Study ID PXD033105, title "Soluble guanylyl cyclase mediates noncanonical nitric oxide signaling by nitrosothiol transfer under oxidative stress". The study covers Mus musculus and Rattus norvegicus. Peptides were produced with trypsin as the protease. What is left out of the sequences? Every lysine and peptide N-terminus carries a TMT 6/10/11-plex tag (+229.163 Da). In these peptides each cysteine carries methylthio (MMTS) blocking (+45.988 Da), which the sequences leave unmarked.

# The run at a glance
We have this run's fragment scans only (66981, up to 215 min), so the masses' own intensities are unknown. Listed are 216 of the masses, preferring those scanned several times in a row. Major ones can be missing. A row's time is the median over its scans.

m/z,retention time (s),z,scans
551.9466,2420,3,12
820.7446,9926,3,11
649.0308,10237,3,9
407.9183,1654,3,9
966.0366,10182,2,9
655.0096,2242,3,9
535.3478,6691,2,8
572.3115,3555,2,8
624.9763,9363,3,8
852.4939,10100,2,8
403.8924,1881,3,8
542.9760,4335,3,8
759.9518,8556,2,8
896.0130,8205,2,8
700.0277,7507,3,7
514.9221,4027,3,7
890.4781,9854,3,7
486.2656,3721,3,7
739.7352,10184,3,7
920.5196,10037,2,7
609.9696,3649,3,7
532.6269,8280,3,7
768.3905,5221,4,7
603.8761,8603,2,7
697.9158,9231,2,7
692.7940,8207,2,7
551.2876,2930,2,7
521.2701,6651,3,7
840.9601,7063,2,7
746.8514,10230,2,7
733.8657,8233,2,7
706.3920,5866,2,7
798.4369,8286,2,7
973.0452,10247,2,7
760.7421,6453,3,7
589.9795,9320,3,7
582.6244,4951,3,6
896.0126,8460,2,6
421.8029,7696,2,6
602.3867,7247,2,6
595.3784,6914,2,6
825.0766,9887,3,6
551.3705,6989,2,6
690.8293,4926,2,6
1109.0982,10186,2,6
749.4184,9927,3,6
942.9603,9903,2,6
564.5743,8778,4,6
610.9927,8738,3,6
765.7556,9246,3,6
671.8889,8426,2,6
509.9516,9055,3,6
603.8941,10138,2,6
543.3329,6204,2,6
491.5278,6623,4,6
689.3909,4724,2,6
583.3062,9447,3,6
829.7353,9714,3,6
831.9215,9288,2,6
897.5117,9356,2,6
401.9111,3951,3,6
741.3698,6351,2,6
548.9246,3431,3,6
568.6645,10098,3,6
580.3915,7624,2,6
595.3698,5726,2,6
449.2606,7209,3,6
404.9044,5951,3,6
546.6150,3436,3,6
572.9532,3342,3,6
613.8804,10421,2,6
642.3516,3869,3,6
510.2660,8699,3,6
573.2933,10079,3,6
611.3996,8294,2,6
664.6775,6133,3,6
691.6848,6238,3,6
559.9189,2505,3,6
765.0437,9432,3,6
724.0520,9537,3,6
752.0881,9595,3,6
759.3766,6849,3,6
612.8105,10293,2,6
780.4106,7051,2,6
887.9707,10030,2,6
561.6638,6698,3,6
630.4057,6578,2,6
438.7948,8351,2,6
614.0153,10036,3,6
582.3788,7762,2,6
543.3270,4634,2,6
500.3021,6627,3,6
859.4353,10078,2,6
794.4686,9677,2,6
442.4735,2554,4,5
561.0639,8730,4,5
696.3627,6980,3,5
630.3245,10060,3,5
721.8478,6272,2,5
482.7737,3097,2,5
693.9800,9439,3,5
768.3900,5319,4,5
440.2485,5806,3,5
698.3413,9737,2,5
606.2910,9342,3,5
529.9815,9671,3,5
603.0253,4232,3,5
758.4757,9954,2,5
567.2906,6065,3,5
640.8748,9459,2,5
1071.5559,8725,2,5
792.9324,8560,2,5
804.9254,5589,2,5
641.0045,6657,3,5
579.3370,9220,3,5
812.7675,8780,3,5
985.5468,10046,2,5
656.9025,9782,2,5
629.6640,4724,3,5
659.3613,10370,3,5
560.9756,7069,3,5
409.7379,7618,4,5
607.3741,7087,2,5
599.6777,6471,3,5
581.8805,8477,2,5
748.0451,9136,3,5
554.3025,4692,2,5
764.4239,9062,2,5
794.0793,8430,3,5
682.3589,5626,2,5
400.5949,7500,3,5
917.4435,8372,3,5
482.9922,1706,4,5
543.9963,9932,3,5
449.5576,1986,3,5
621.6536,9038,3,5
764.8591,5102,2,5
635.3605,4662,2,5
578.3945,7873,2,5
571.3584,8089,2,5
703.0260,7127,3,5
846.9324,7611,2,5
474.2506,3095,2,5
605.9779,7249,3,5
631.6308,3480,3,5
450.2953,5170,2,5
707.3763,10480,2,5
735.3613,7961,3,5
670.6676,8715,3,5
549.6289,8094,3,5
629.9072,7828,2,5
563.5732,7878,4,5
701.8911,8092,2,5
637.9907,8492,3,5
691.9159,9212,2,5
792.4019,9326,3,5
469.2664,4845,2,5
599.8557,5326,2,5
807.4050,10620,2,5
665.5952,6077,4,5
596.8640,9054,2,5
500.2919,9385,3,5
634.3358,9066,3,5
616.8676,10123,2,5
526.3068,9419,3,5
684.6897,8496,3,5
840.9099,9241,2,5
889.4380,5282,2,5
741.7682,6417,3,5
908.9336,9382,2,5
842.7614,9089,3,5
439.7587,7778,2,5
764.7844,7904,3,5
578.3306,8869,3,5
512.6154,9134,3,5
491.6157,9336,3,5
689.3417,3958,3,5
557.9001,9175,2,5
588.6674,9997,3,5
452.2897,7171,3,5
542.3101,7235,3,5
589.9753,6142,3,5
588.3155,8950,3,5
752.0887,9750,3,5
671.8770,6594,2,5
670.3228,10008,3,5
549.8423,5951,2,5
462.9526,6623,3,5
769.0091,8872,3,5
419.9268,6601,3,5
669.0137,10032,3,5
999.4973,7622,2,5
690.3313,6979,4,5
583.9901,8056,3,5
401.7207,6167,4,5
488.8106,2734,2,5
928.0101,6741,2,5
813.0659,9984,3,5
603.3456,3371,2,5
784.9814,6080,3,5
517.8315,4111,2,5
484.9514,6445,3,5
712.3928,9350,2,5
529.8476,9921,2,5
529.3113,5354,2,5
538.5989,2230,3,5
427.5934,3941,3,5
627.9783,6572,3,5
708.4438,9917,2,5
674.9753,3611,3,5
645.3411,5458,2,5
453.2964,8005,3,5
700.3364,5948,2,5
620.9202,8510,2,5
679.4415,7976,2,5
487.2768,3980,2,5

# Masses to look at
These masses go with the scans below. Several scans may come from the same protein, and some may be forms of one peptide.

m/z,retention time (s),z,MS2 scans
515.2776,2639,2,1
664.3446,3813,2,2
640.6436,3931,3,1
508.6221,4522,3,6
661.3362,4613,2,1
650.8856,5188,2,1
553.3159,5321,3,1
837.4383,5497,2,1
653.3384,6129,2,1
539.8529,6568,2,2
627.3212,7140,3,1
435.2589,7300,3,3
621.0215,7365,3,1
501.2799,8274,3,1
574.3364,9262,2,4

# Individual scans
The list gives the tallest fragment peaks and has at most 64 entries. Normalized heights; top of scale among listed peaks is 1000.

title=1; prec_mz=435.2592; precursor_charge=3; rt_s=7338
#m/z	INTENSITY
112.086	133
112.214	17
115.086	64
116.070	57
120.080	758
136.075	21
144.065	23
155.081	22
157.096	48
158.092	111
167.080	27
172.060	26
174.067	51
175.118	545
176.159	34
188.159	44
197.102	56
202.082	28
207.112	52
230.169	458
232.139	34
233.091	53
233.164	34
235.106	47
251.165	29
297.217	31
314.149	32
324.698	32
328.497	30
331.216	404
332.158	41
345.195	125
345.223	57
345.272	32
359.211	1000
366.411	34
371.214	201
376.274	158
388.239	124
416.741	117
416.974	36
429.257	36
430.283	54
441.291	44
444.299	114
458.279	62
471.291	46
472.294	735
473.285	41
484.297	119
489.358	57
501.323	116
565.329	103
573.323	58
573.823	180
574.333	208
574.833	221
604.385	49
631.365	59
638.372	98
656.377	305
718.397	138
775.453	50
Matched peaks: 175.12 = y1 +R | 331.22 = y2 +R | 388.24 = y3 +G | 501.32 = y4 +L | 251.17 = y4²⁺ | 324.70 = y5²⁺ +F | 416.74 = y7²⁺ +PS | 473.29 = y8²⁺ +L | 359.21 = b1 +E | 472.29 = b2 +L | 656.38 = b4 +PS | 565.33 = b8²⁺ | 158.09 = y1-NH3 | 371.21 = y3-NH3 | 484.30 = y4-NH3 | 631.37 = y5-NH3 | 718.40 = y6-NH3 | 638.37 = b4-H2O | 444.30 = a2 | 429.26 = parent-H2O³⁺ | 207.11 = int. SF-CO | 235.11 = int. SF | 314.15 = int. PSF-H2O | 332.16 = int. PSF | 112.09 = imm(R-NH3) | 120.08 = imm(F) | 230.17 = tag ion
Leading candidate: ELPSFLGRR
Posterior probability: 0.99

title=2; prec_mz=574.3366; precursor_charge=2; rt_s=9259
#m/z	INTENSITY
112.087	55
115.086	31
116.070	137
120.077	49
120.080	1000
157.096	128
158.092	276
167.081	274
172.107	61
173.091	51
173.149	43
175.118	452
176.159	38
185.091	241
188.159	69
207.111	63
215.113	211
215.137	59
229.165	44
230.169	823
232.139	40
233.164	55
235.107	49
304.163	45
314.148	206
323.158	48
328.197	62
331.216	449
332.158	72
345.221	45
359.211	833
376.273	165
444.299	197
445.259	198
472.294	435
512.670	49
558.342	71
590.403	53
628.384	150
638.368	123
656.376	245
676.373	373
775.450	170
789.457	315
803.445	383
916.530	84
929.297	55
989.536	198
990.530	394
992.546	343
Against scan 1, this peptide measures about 156.10 Da lighter. Recurring here: that scan's b1, b2, b4 and y1. Moved by the same mass: that scan's y3 to 232.14 (y2 here), y4 to 345.22 (y3 here).
Matched peaks: 175.12 = y1 +R | 232.14 = y2 +G | 345.22 = y3 +L | 676.37 = y6 +PSF | 789.46 = y7 +L | 359.21 = b1 +E | 472.29 = b2 +L | 656.38 = b4 +PS | 803.45 = b5 +F | 916.53 = b6 +L | 158.09 = y1-NH3 | 215.11 = y2-NH3 | 328.20 = y3-NH3 | 638.37 = b4-H2O | 331.22 = a1 | 444.30 = a2 | 628.38 = a4 | 775.45 = a5 | 157.10 = int. PS-CO | 167.08 = int. PS-H2O | 185.09 = int. PS | 207.11 = int. SF-CO | 235.11 = int. SF | 314.15 = int. PSF-H2O | 332.16 = int. PSF | 112.09 = imm(R-NH3) | 120.08 = imm(F) | 230.17 = tag ion
Leading candidate: ELPSFLGR
Posterior probability: 0.98

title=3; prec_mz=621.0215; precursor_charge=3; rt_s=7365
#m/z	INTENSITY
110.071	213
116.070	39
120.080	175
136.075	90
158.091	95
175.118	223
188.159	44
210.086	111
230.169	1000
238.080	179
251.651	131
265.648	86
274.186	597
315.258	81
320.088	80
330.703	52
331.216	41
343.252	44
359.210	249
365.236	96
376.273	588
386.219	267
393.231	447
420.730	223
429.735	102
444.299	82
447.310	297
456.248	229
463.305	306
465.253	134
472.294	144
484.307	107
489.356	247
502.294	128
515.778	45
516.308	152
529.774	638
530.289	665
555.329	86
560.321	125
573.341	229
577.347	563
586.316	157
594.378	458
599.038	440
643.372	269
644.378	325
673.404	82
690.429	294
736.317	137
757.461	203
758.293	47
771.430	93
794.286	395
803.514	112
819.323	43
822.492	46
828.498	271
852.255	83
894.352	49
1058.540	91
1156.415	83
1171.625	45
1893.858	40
Matched peaks: 376.27 = y1 +K | 463.31 = y2 +S | 577.35 = y3 +N | 690.43 = y4 +L | 803.51 = y5 +L | 502.29 = y7²⁺ +AE | 393.23 = b1 +Y | 530.29 = b2 +H | 265.65 = b2²⁺ | 643.37 = b3 +L | 771.43 = b4 +Q | 386.22 = b4²⁺ | 429.74 = b5²⁺ +S | 465.25 = b6²⁺ +A | 1058.54 = b7 +E | 529.77 = b7²⁺ | 1171.63 = b8 +L | 586.32 = b8²⁺ | 560.32 = y3-NH3 | 673.40 = y4-NH3 | 420.73 = b5-H2O²⁺ | 456.25 = b6-H2O²⁺ | 365.24 = a1 | 110.07 = imm(H) | 136.08 = imm(Y) | 230.17 = tag ion
Leading candidate: YHLQSAELLNSK
Posterior probability: 0.99

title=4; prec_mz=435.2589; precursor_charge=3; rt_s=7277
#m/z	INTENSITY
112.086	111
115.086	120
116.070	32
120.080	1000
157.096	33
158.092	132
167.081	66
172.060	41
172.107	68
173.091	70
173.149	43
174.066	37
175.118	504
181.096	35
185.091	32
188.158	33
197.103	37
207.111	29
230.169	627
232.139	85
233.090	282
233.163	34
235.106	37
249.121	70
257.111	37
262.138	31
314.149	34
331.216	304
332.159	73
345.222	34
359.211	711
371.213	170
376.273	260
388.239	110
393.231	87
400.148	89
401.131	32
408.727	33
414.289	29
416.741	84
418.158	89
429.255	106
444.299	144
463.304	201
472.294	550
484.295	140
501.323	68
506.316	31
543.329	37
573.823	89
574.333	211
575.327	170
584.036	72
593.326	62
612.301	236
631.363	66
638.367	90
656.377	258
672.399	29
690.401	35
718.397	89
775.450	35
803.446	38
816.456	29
Same precursor as scan 1. Recurring here: that scan's b1, b2, b4, y1, y2, y3, y4 and y7²⁺.
Matched peaks: 175.12 = y1 +R | 331.22 = y2 +R | 388.24 = y3 +G | 501.32 = y4 +L | 416.74 = y7²⁺ +PSF | 359.21 = b1 +E | 472.29 = b2 +L | 656.38 = b4 +PS | 803.45 = b5 +F | 158.09 = y1-NH3 | 371.21 = y3-NH3 | 484.30 = y4-NH3 | 631.36 = y5-NH3 | 718.40 = y6-NH3 | 638.37 = b4-H2O | 444.30 = a2 | 775.45 = a5 | 429.26 = parent-H2O³⁺ | 157.10 = int. PS-CO | 167.08 = int. PS-H2O | 185.09 = int. PS | 207.11 = int. SF-CO | 235.11 = int. SF | 314.15 = int. PSF-H2O | 332.16 = int. PSF | 112.09 = imm(R-NH3) | 120.08 = imm(F) | 230.17 = tag ion
Leading candidate: ELPSFLGRR
Posterior probability: 0.99

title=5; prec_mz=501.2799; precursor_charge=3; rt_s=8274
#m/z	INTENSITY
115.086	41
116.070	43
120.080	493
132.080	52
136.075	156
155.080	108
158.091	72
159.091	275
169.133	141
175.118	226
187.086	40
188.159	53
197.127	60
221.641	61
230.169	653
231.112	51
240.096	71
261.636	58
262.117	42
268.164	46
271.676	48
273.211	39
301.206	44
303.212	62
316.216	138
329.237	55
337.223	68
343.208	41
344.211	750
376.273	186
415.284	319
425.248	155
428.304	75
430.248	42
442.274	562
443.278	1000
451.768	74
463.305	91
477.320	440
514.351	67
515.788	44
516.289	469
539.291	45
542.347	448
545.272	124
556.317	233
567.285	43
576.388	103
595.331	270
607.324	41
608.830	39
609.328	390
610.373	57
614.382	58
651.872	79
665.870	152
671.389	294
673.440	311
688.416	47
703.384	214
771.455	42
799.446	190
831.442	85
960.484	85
Matched peaks: 175.12 = y1 +R | 442.27 = y4 +PGL | 221.64 = y4²⁺ | 556.32 = y5 +N | 703.38 = y6 +F | 831.44 = y7 +Q | 960.48 = y8 +E | 344.21 = b1 +N | 443.28 = b2 +V | 542.35 = b3 +V | 671.39 = b4 +E | 799.45 = b5 +Q | 158.09 = y1-NH3 | 425.25 = y4-NH3 | 539.29 = y5-NH3 | 316.22 = a1 | 415.28 = a2 | 514.35 = a3 | 771.46 = a5 | 155.08 = int. PG | 262.12 = int. FN | 268.16 = int. PGL | 120.08 = imm(F) | 230.17 = tag ion
Leading candidate: NVVEQFNPGLR
Posterior probability: 0.99

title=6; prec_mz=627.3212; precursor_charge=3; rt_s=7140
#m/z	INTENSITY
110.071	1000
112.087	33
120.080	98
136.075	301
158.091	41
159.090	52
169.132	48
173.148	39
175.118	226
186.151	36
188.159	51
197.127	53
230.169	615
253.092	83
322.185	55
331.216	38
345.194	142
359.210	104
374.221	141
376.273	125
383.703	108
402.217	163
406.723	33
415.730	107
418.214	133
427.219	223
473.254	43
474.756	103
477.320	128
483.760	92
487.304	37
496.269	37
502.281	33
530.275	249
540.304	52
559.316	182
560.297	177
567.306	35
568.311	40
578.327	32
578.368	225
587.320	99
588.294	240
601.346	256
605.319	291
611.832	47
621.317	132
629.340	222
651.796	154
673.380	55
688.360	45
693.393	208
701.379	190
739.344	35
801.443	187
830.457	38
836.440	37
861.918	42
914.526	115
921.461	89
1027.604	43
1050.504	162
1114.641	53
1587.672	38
Matched peaks: 376.27 = y1 +K | 477.32 = y2 +T | 578.37 = y3 +T | 693.39 = y4 +D | 830.46 = y5 +H | 415.73 = y5²⁺ | 345.19 = b1 +D | 402.22 = b2 +G | 588.29 = b3 +W | 701.38 = b4 +L | 921.46 = b6 +YG | 1050.50 = b7 +E | 651.80 = b9²⁺ +HD | 406.72 = y5-H2O²⁺ | 374.22 = a2 | 560.30 = a3 | 673.38 = a4 | 621.32 = parent-H2O³⁺ | 253.09 = int. HD | 110.07 = imm(H) | 136.08 = imm(Y) | 159.09 = imm(W) | 230.17 = tag ion
Leading candidate: DGWLYGEHDTTK
Posterior probability: 0.99
Further peaks fit a co-eluting peptide: ENGVHSLIIEPVTSR (3+, m/z 627.35): 175.12 = y1 | 473.25 = b2 | 530.28 = b3 | 559.32 = y5 | 629.34 = b4 | 688.36 = y6 | 801.44 = y7 | 914.53 = y8 | 1027.60 = y9 | 1114.64 = y10

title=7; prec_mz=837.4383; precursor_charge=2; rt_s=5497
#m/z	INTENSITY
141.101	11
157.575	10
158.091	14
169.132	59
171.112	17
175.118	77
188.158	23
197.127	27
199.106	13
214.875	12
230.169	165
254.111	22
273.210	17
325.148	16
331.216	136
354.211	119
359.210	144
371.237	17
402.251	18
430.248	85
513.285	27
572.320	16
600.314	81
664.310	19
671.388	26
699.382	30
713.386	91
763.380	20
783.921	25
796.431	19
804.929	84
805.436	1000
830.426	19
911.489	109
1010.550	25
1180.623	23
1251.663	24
Matched peaks: 175.12 = y1 +R | 371.24 = y3 +PV | 713.39 = y7 | 911.49 = y9 +PT | 1010.55 = y10 +V | 359.21 = b1 +E | 430.25 = b2 +A | 664.31 = b4 +M(+15.99)S | 763.38 = b5 +V | 158.09 = y1-NH3 | 354.21 = y3-NH3 | 796.43 = y8-H2O | 1180.62 = y12-CH4SO | 1251.66 = y13-CH4SO | 513.29 = b3-CH4SO | 600.31 = b4-CH4SO | 699.38 = b5-CH4SO | 331.22 = a1 | 402.25 = a2 | 805.44 = parent-CH4SO²⁺ | 230.17 = tag ion
Leading candidate: EAM(+15.99)SVPTPSSAPVR
Posterior probability: 0.99

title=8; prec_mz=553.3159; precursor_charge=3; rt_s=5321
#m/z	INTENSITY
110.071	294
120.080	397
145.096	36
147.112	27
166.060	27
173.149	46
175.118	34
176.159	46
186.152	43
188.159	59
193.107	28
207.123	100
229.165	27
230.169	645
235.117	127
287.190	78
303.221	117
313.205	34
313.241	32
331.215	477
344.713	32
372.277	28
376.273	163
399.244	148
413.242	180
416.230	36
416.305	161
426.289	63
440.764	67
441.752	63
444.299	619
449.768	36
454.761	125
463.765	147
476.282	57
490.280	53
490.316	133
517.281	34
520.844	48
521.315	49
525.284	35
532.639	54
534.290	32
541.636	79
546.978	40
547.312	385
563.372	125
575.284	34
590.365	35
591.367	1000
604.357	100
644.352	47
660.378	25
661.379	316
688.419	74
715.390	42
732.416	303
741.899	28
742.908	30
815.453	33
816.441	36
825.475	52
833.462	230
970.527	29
Matched peaks: 376.27 = y1 +K | 490.32 = y2 +N | 604.36 = y3 +N | 661.38 = y4 +G | 732.42 = y5 +A | 833.46 = y6 +T | 970.53 = y7 +H | 534.29 = y8²⁺ +P | 331.22 = b1 +T | 444.30 = b2 +I | 591.37 = b3 +F | 688.42 = b4 +P | 825.48 = b5 +H | 413.24 = b5²⁺ | 463.77 = b6²⁺ +T | 644.35 = y4-NH3 | 715.39 = y5-NH3 | 815.45 = y6-H2O | 816.44 = y6-NH3 | 525.28 = y8-H2O²⁺ | 426.29 = b2-H2O | 454.76 = b6-H2O²⁺ | 490.28 = b7-H2O²⁺ | 303.22 = a1 | 416.31 = a2 | 563.37 = a3 | 547.31 = parent-H2O³⁺ | 207.12 = int. PH-CO | 235.12 = int. PH | 110.07 = imm(H) | 120.08 = imm(F) | 230.17 = tag ion
Leading candidate: TIFPHTAGNNK
Posterior probability: 0.99

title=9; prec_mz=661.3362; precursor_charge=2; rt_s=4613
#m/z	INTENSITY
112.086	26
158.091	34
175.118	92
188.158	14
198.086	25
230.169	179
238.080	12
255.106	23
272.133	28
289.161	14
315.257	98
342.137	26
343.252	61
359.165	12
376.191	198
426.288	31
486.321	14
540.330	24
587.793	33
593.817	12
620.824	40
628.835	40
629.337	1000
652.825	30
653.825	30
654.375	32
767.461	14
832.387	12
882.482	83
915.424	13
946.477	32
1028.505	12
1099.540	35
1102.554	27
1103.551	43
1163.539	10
Matched peaks: 175.12 = y1 +R | 289.16 = y2 +N | 376.19 = y3 +S | 832.39 = y7 | 343.25 = b1 +L | 946.48 = b6 | 158.09 = y1-NH3 | 272.13 = y2-NH3 | 359.17 = y3-NH3 | 915.42 = y8-CH4SO | 426.29 = b2-CH4SO | 540.33 = b3-CH4SO | 654.38 = b4-CH4SO | 767.46 = b5-CH4SO | 882.48 = b6-CH4SO | 315.26 = a1 | 629.34 = parent-CH4SO²⁺ | 652.83 = parent-NH3²⁺ | 112.09 = imm(R-NH3) | 230.17 = tag ion
Leading candidate: LM(+15.99)NNLDSNR
Posterior probability: 0.99

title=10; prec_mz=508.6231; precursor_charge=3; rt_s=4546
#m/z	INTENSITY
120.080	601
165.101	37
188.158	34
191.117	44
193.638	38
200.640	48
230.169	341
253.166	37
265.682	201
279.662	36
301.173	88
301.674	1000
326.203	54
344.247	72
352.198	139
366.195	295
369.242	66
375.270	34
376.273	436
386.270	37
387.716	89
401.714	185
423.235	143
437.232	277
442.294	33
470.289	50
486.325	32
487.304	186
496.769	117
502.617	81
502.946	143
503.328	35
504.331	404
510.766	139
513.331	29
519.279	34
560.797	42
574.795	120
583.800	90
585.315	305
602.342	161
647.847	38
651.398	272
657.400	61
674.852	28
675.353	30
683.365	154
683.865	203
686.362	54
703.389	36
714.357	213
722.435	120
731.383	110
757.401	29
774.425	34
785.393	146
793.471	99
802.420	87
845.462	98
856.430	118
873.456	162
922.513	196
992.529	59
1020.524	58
Matched peaks: 376.27 = y1 +K | 504.33 = y2 +Q | 651.40 = y3 +F | 326.20 = y3²⁺ | 722.44 = y4 +A | 793.47 = y5 +A | 922.51 = y6 +E | 386.27 = b1 +R | 193.64 = b1²⁺ | 602.34 = b3 +TD | 301.67 = b3²⁺ | 731.38 = b4 +E | 366.20 = b4²⁺ | 802.42 = b5 +A | 401.71 = b5²⁺ | 873.46 = b6 +A | 437.23 = b6²⁺ | 1020.52 = b7 +F | 510.77 = b7²⁺ | 574.80 = b8²⁺ +Q | 487.30 = y2-NH3 | 560.80 = y8-H2O²⁺ | 470.29 = b2-NH3 | 585.32 = b3-NH3 | 714.36 = b4-NH3 | 785.39 = b5-NH3 | 856.43 = b6-NH3 | 703.39 = a4 | 774.43 = a5 | 845.46 = a6 | 992.53 = a7 | 502.62 = parent-H2O³⁺ | 502.95 = parent-NH3³⁺ | 120.08 = imm(F) | 230.17 = tag ion
Leading candidate: RTDEAAFQK
Posterior probability: 0.99

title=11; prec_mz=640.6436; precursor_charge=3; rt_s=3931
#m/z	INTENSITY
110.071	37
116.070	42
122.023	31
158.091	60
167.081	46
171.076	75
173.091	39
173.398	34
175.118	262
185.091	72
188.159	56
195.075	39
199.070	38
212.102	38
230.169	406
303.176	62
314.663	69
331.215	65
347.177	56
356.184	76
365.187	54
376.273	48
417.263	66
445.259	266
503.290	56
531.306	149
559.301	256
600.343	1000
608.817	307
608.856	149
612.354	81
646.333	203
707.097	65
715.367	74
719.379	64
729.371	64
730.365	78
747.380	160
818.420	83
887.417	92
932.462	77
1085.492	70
Matched peaks: 175.12 = y1 +R | 303.18 = y2 +Q | 503.29 = y4 +SL | 600.34 = y5 +P | 715.37 = y6 +D | 887.42 = y8 +GD | 331.22 = b1 +T | 445.26 = b2 +N | 559.30 = b3 +N | 646.33 = b4 +S | 747.38 = b5 +T | 818.42 = b6 +A | 932.46 = b7 +N | 158.09 = y1-NH3 | 729.37 = b5-H2O | 417.26 = a2 | 531.31 = a3 | 167.08 = int. PS-H2O | 173.09 = int. TA | 185.09 = int. PS | 230.17 = tag ion
Leading candidate: TNNSTANTGDDPSLQR
Posterior probability: 0.99

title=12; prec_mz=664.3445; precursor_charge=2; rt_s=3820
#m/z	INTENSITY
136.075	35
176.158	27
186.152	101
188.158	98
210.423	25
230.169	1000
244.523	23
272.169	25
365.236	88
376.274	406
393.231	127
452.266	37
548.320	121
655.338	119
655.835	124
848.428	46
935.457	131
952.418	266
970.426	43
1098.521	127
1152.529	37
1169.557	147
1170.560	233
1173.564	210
Matched peaks: 376.27 = y1 +K | 548.32 = y3 +GD | 848.43 = y6 +GNE | 935.46 = y7 +S | 393.23 = b1 +Y | 952.42 = b7 | 365.24 = a1 | 452.27 = a2 | 655.34 = parent-H2O²⁺ | 655.84 = parent-NH3²⁺ | 136.08 = imm(Y) | 230.17 = tag ion
Leading candidate: YSGNEGDK
Posterior probability: 0.99

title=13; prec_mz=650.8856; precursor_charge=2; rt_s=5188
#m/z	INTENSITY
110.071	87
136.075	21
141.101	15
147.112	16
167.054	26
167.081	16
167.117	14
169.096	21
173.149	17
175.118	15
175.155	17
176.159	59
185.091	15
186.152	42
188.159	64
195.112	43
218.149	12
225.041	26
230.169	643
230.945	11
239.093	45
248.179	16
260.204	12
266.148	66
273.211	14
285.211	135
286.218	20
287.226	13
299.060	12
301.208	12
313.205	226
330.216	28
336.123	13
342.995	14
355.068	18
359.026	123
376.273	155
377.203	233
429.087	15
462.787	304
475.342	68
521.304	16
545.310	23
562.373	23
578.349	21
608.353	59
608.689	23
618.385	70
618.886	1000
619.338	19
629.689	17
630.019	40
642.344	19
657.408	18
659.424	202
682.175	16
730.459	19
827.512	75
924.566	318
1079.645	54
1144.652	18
Matched peaks: 376.27 = y1 +K | 475.34 = y2 +V | 562.37 = y3 +S | 659.42 = y4 +P | 330.22 = y4²⁺ | 730.46 = y5 +A | 827.51 = y6 +P | 924.57 = y7 +P | 462.79 = y7²⁺ | 377.20 = b1 +M(+15.99) | 642.34 = b4 +PPA | 578.35 = b4-CH4SO | 618.89 = parent-CH4SO²⁺ | 266.15 = int. PPA | 230.17 = tag ion
Leading candidate: M(+15.99)PPAPSVK
Posterior probability: 0.99

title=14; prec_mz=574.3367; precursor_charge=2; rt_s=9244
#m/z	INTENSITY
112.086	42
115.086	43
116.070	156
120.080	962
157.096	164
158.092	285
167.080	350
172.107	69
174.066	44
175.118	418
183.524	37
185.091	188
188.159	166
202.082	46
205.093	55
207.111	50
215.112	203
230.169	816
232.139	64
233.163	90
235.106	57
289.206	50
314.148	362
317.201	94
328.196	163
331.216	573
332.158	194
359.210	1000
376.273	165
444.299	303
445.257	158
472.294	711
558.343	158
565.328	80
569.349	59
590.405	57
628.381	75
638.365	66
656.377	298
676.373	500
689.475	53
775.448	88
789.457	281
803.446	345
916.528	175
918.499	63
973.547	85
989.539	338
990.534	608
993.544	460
The same precursor as scan 2 and at about the same time. Recurring here: scan 2's b2, b4, b5, b6, y1, y2, y6 and y7.
Matched peaks: 175.12 = y1 +R | 232.14 = y2 +G | 676.37 = y6 | 789.46 = y7 +L | 359.21 = b1 +E | 472.29 = b2 +L | 569.35 = b3 +P | 656.38 = b4 +S | 803.45 = b5 +F | 916.53 = b6 +L | 973.55 = b7 +G | 158.09 = y1-NH3 | 215.11 = y2-NH3 | 328.20 = y3-NH3 | 638.37 = b4-H2O | 331.22 = a1 | 444.30 = a2 | 628.38 = a4 | 775.45 = a5 | 565.33 = parent-H2O²⁺ | 157.10 = int. PS-CO | 167.08 = int. PS-H2O | 185.09 = int. PS | 207.11 = int. SF-CO | 235.11 = int. SF | 314.15 = int. PSF-H2O | 332.16 = int. PSF | 112.09 = imm(R-NH3) | 120.08 = imm(F) | 230.17 = tag ion
Leading candidate: ELPSFLGR
Posterior probability: 0.99

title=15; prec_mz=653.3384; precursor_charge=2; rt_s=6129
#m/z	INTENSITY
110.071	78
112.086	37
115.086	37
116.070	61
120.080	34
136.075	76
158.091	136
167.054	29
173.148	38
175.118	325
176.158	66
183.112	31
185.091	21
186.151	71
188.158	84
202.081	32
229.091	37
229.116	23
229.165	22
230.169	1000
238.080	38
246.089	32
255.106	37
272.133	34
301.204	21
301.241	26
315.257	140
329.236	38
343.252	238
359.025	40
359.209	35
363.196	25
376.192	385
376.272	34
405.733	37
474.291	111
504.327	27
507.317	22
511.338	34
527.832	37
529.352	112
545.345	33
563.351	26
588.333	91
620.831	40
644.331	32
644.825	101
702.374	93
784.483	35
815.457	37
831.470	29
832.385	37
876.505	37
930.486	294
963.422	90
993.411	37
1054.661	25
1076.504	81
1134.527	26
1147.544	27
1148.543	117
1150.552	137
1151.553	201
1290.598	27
Relative to scan 9, this peptide measures about 16.00 Da lighter. Recurring here: scan 9's b1, y1, y3 and y7. Shifted by that mass: that scan's b6 to 930.49.
Matched peaks: 175.12 = y1 +R | 376.19 = y3 +SN | 832.39 = y7 | 963.42 = y8 +M | 343.25 = b1 +L | 474.29 = b2 +M | 588.33 = b3 +N | 702.37 = b4 +N | 815.46 = b5 +L | 930.49 = b6 +D | 158.09 = y1-NH3 | 272.13 = y2-NH3 | 315.26 = a1 | 644.33 = parent-H2O²⁺ | 644.83 = parent-NH3²⁺ | 112.09 = imm(R-NH3) | 230.17 = tag ion
Leading candidate: LMNNLDSNR
Posterior probability: 0.99

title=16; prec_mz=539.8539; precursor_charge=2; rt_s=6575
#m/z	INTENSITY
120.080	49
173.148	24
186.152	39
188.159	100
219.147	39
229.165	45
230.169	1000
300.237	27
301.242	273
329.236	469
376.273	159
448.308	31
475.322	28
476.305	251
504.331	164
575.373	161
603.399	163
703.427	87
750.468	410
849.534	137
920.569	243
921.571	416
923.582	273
Matched peaks: no ion series assigned
Leading candidate: unidentified

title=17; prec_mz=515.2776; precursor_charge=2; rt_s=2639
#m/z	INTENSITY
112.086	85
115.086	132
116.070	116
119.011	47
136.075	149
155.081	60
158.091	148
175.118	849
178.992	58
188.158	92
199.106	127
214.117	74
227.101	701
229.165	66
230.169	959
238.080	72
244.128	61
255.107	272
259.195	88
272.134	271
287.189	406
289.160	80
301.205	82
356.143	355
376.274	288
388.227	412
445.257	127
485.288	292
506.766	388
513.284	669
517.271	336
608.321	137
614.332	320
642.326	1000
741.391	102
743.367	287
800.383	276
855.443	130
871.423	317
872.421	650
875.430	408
Matched peaks: 175.12 = y1 +R | 289.16 = y2 +N | 388.23 = y3 +V | 517.27 = y4 +E | 743.37 = y6 +PE | 287.19 = b1 +G | 513.28 = b3 +PE | 642.33 = b4 +E | 741.39 = b5 +V | 855.44 = b6 +N | 158.09 = y1-NH3 | 272.13 = y2-NH3 | 259.20 = a1 | 485.29 = a3 | 614.33 = a4 | 506.77 = parent-NH3²⁺ | 199.11 = int. PE-CO | 214.12 = int. VN | 227.10 = int. PE | 356.14 = int. PEE | 112.09 = imm(R-NH3) | 230.17 = tag ion
Leading candidate: GPEEVNR
Posterior probability: 0.98

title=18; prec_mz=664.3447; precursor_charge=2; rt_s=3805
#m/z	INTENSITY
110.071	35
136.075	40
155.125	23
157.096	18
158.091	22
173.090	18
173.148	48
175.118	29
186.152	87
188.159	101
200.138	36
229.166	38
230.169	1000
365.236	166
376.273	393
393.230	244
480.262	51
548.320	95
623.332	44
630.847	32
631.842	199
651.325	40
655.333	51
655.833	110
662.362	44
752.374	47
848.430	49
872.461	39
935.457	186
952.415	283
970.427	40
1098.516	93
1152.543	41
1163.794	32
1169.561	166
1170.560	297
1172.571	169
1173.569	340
The same precursor as scan 12 and at about the same time. The peaks in common include scan 12's b1, b7, y1, y3, y6 and y7.
Matched peaks: 376.27 = y1 +K | 548.32 = y3 +GD | 848.43 = y6 +GNE | 935.46 = y7 +S | 393.23 = b1 +Y | 480.26 = b2 +S | 651.33 = b4 +GN | 952.42 = b7 +EGD | 365.24 = a1 | 623.33 = a4 | 655.33 = parent-H2O²⁺ | 655.83 = parent-NH3²⁺ | 136.08 = imm(Y) | 230.17 = tag ion
Leading candidate: YSGNEGDK
Posterior probability: 0.99

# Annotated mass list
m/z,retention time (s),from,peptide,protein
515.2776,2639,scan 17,GPEEVNR,Baiap2l1
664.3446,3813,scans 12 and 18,YSGNEGDK,S100a4
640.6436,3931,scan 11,TNNSTANTGDDPSLQR,Baiap2l1
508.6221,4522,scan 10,RTDEAAFQK,S100a4
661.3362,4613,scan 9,LM(+15.99)NNLDSNR,S100a4
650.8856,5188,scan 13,M(+15.99)PPAPSVK,Baiap2l1
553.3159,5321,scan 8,TIFPHTAGNNK,Baiap2l1
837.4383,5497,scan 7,EAM(+15.99)SVPTPSSAPVR,Baiap2l1
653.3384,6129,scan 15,LMNNLDSNR,S100a4
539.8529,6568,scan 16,unknown,-
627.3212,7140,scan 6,DGWLYGEHDTTK,Baiap2l1
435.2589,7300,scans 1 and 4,ELPSFLGRR,S100a4
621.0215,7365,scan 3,YHLQSAELLNSK,Baiap2l1
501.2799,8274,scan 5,NVVEQFNPGLR,Baiap2l1
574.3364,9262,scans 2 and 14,ELPSFLGR,S100a4

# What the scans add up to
- Scans 1, 2, 4, 9, 10, 12, 14, 15 and 18: 5 peptides of Protein S100-A4 (S100a4, P05942, Rattus norvegicus). These scans cover residues 19-26 and 41-66 of its 101 residues.
- Scans 3, 5, 6, 7, 8, 11, 13 and 17: 8 peptides of BAR/IMD domain-containing adapter protein 2-like 1 (Baiap2l1, Q3KR97, Rattus norvegicus). These scans cover residues 4-10, 18-28, 210-221, 284-291, 314-329, 347-357, 377-388 and 407-420 of its 516 residues.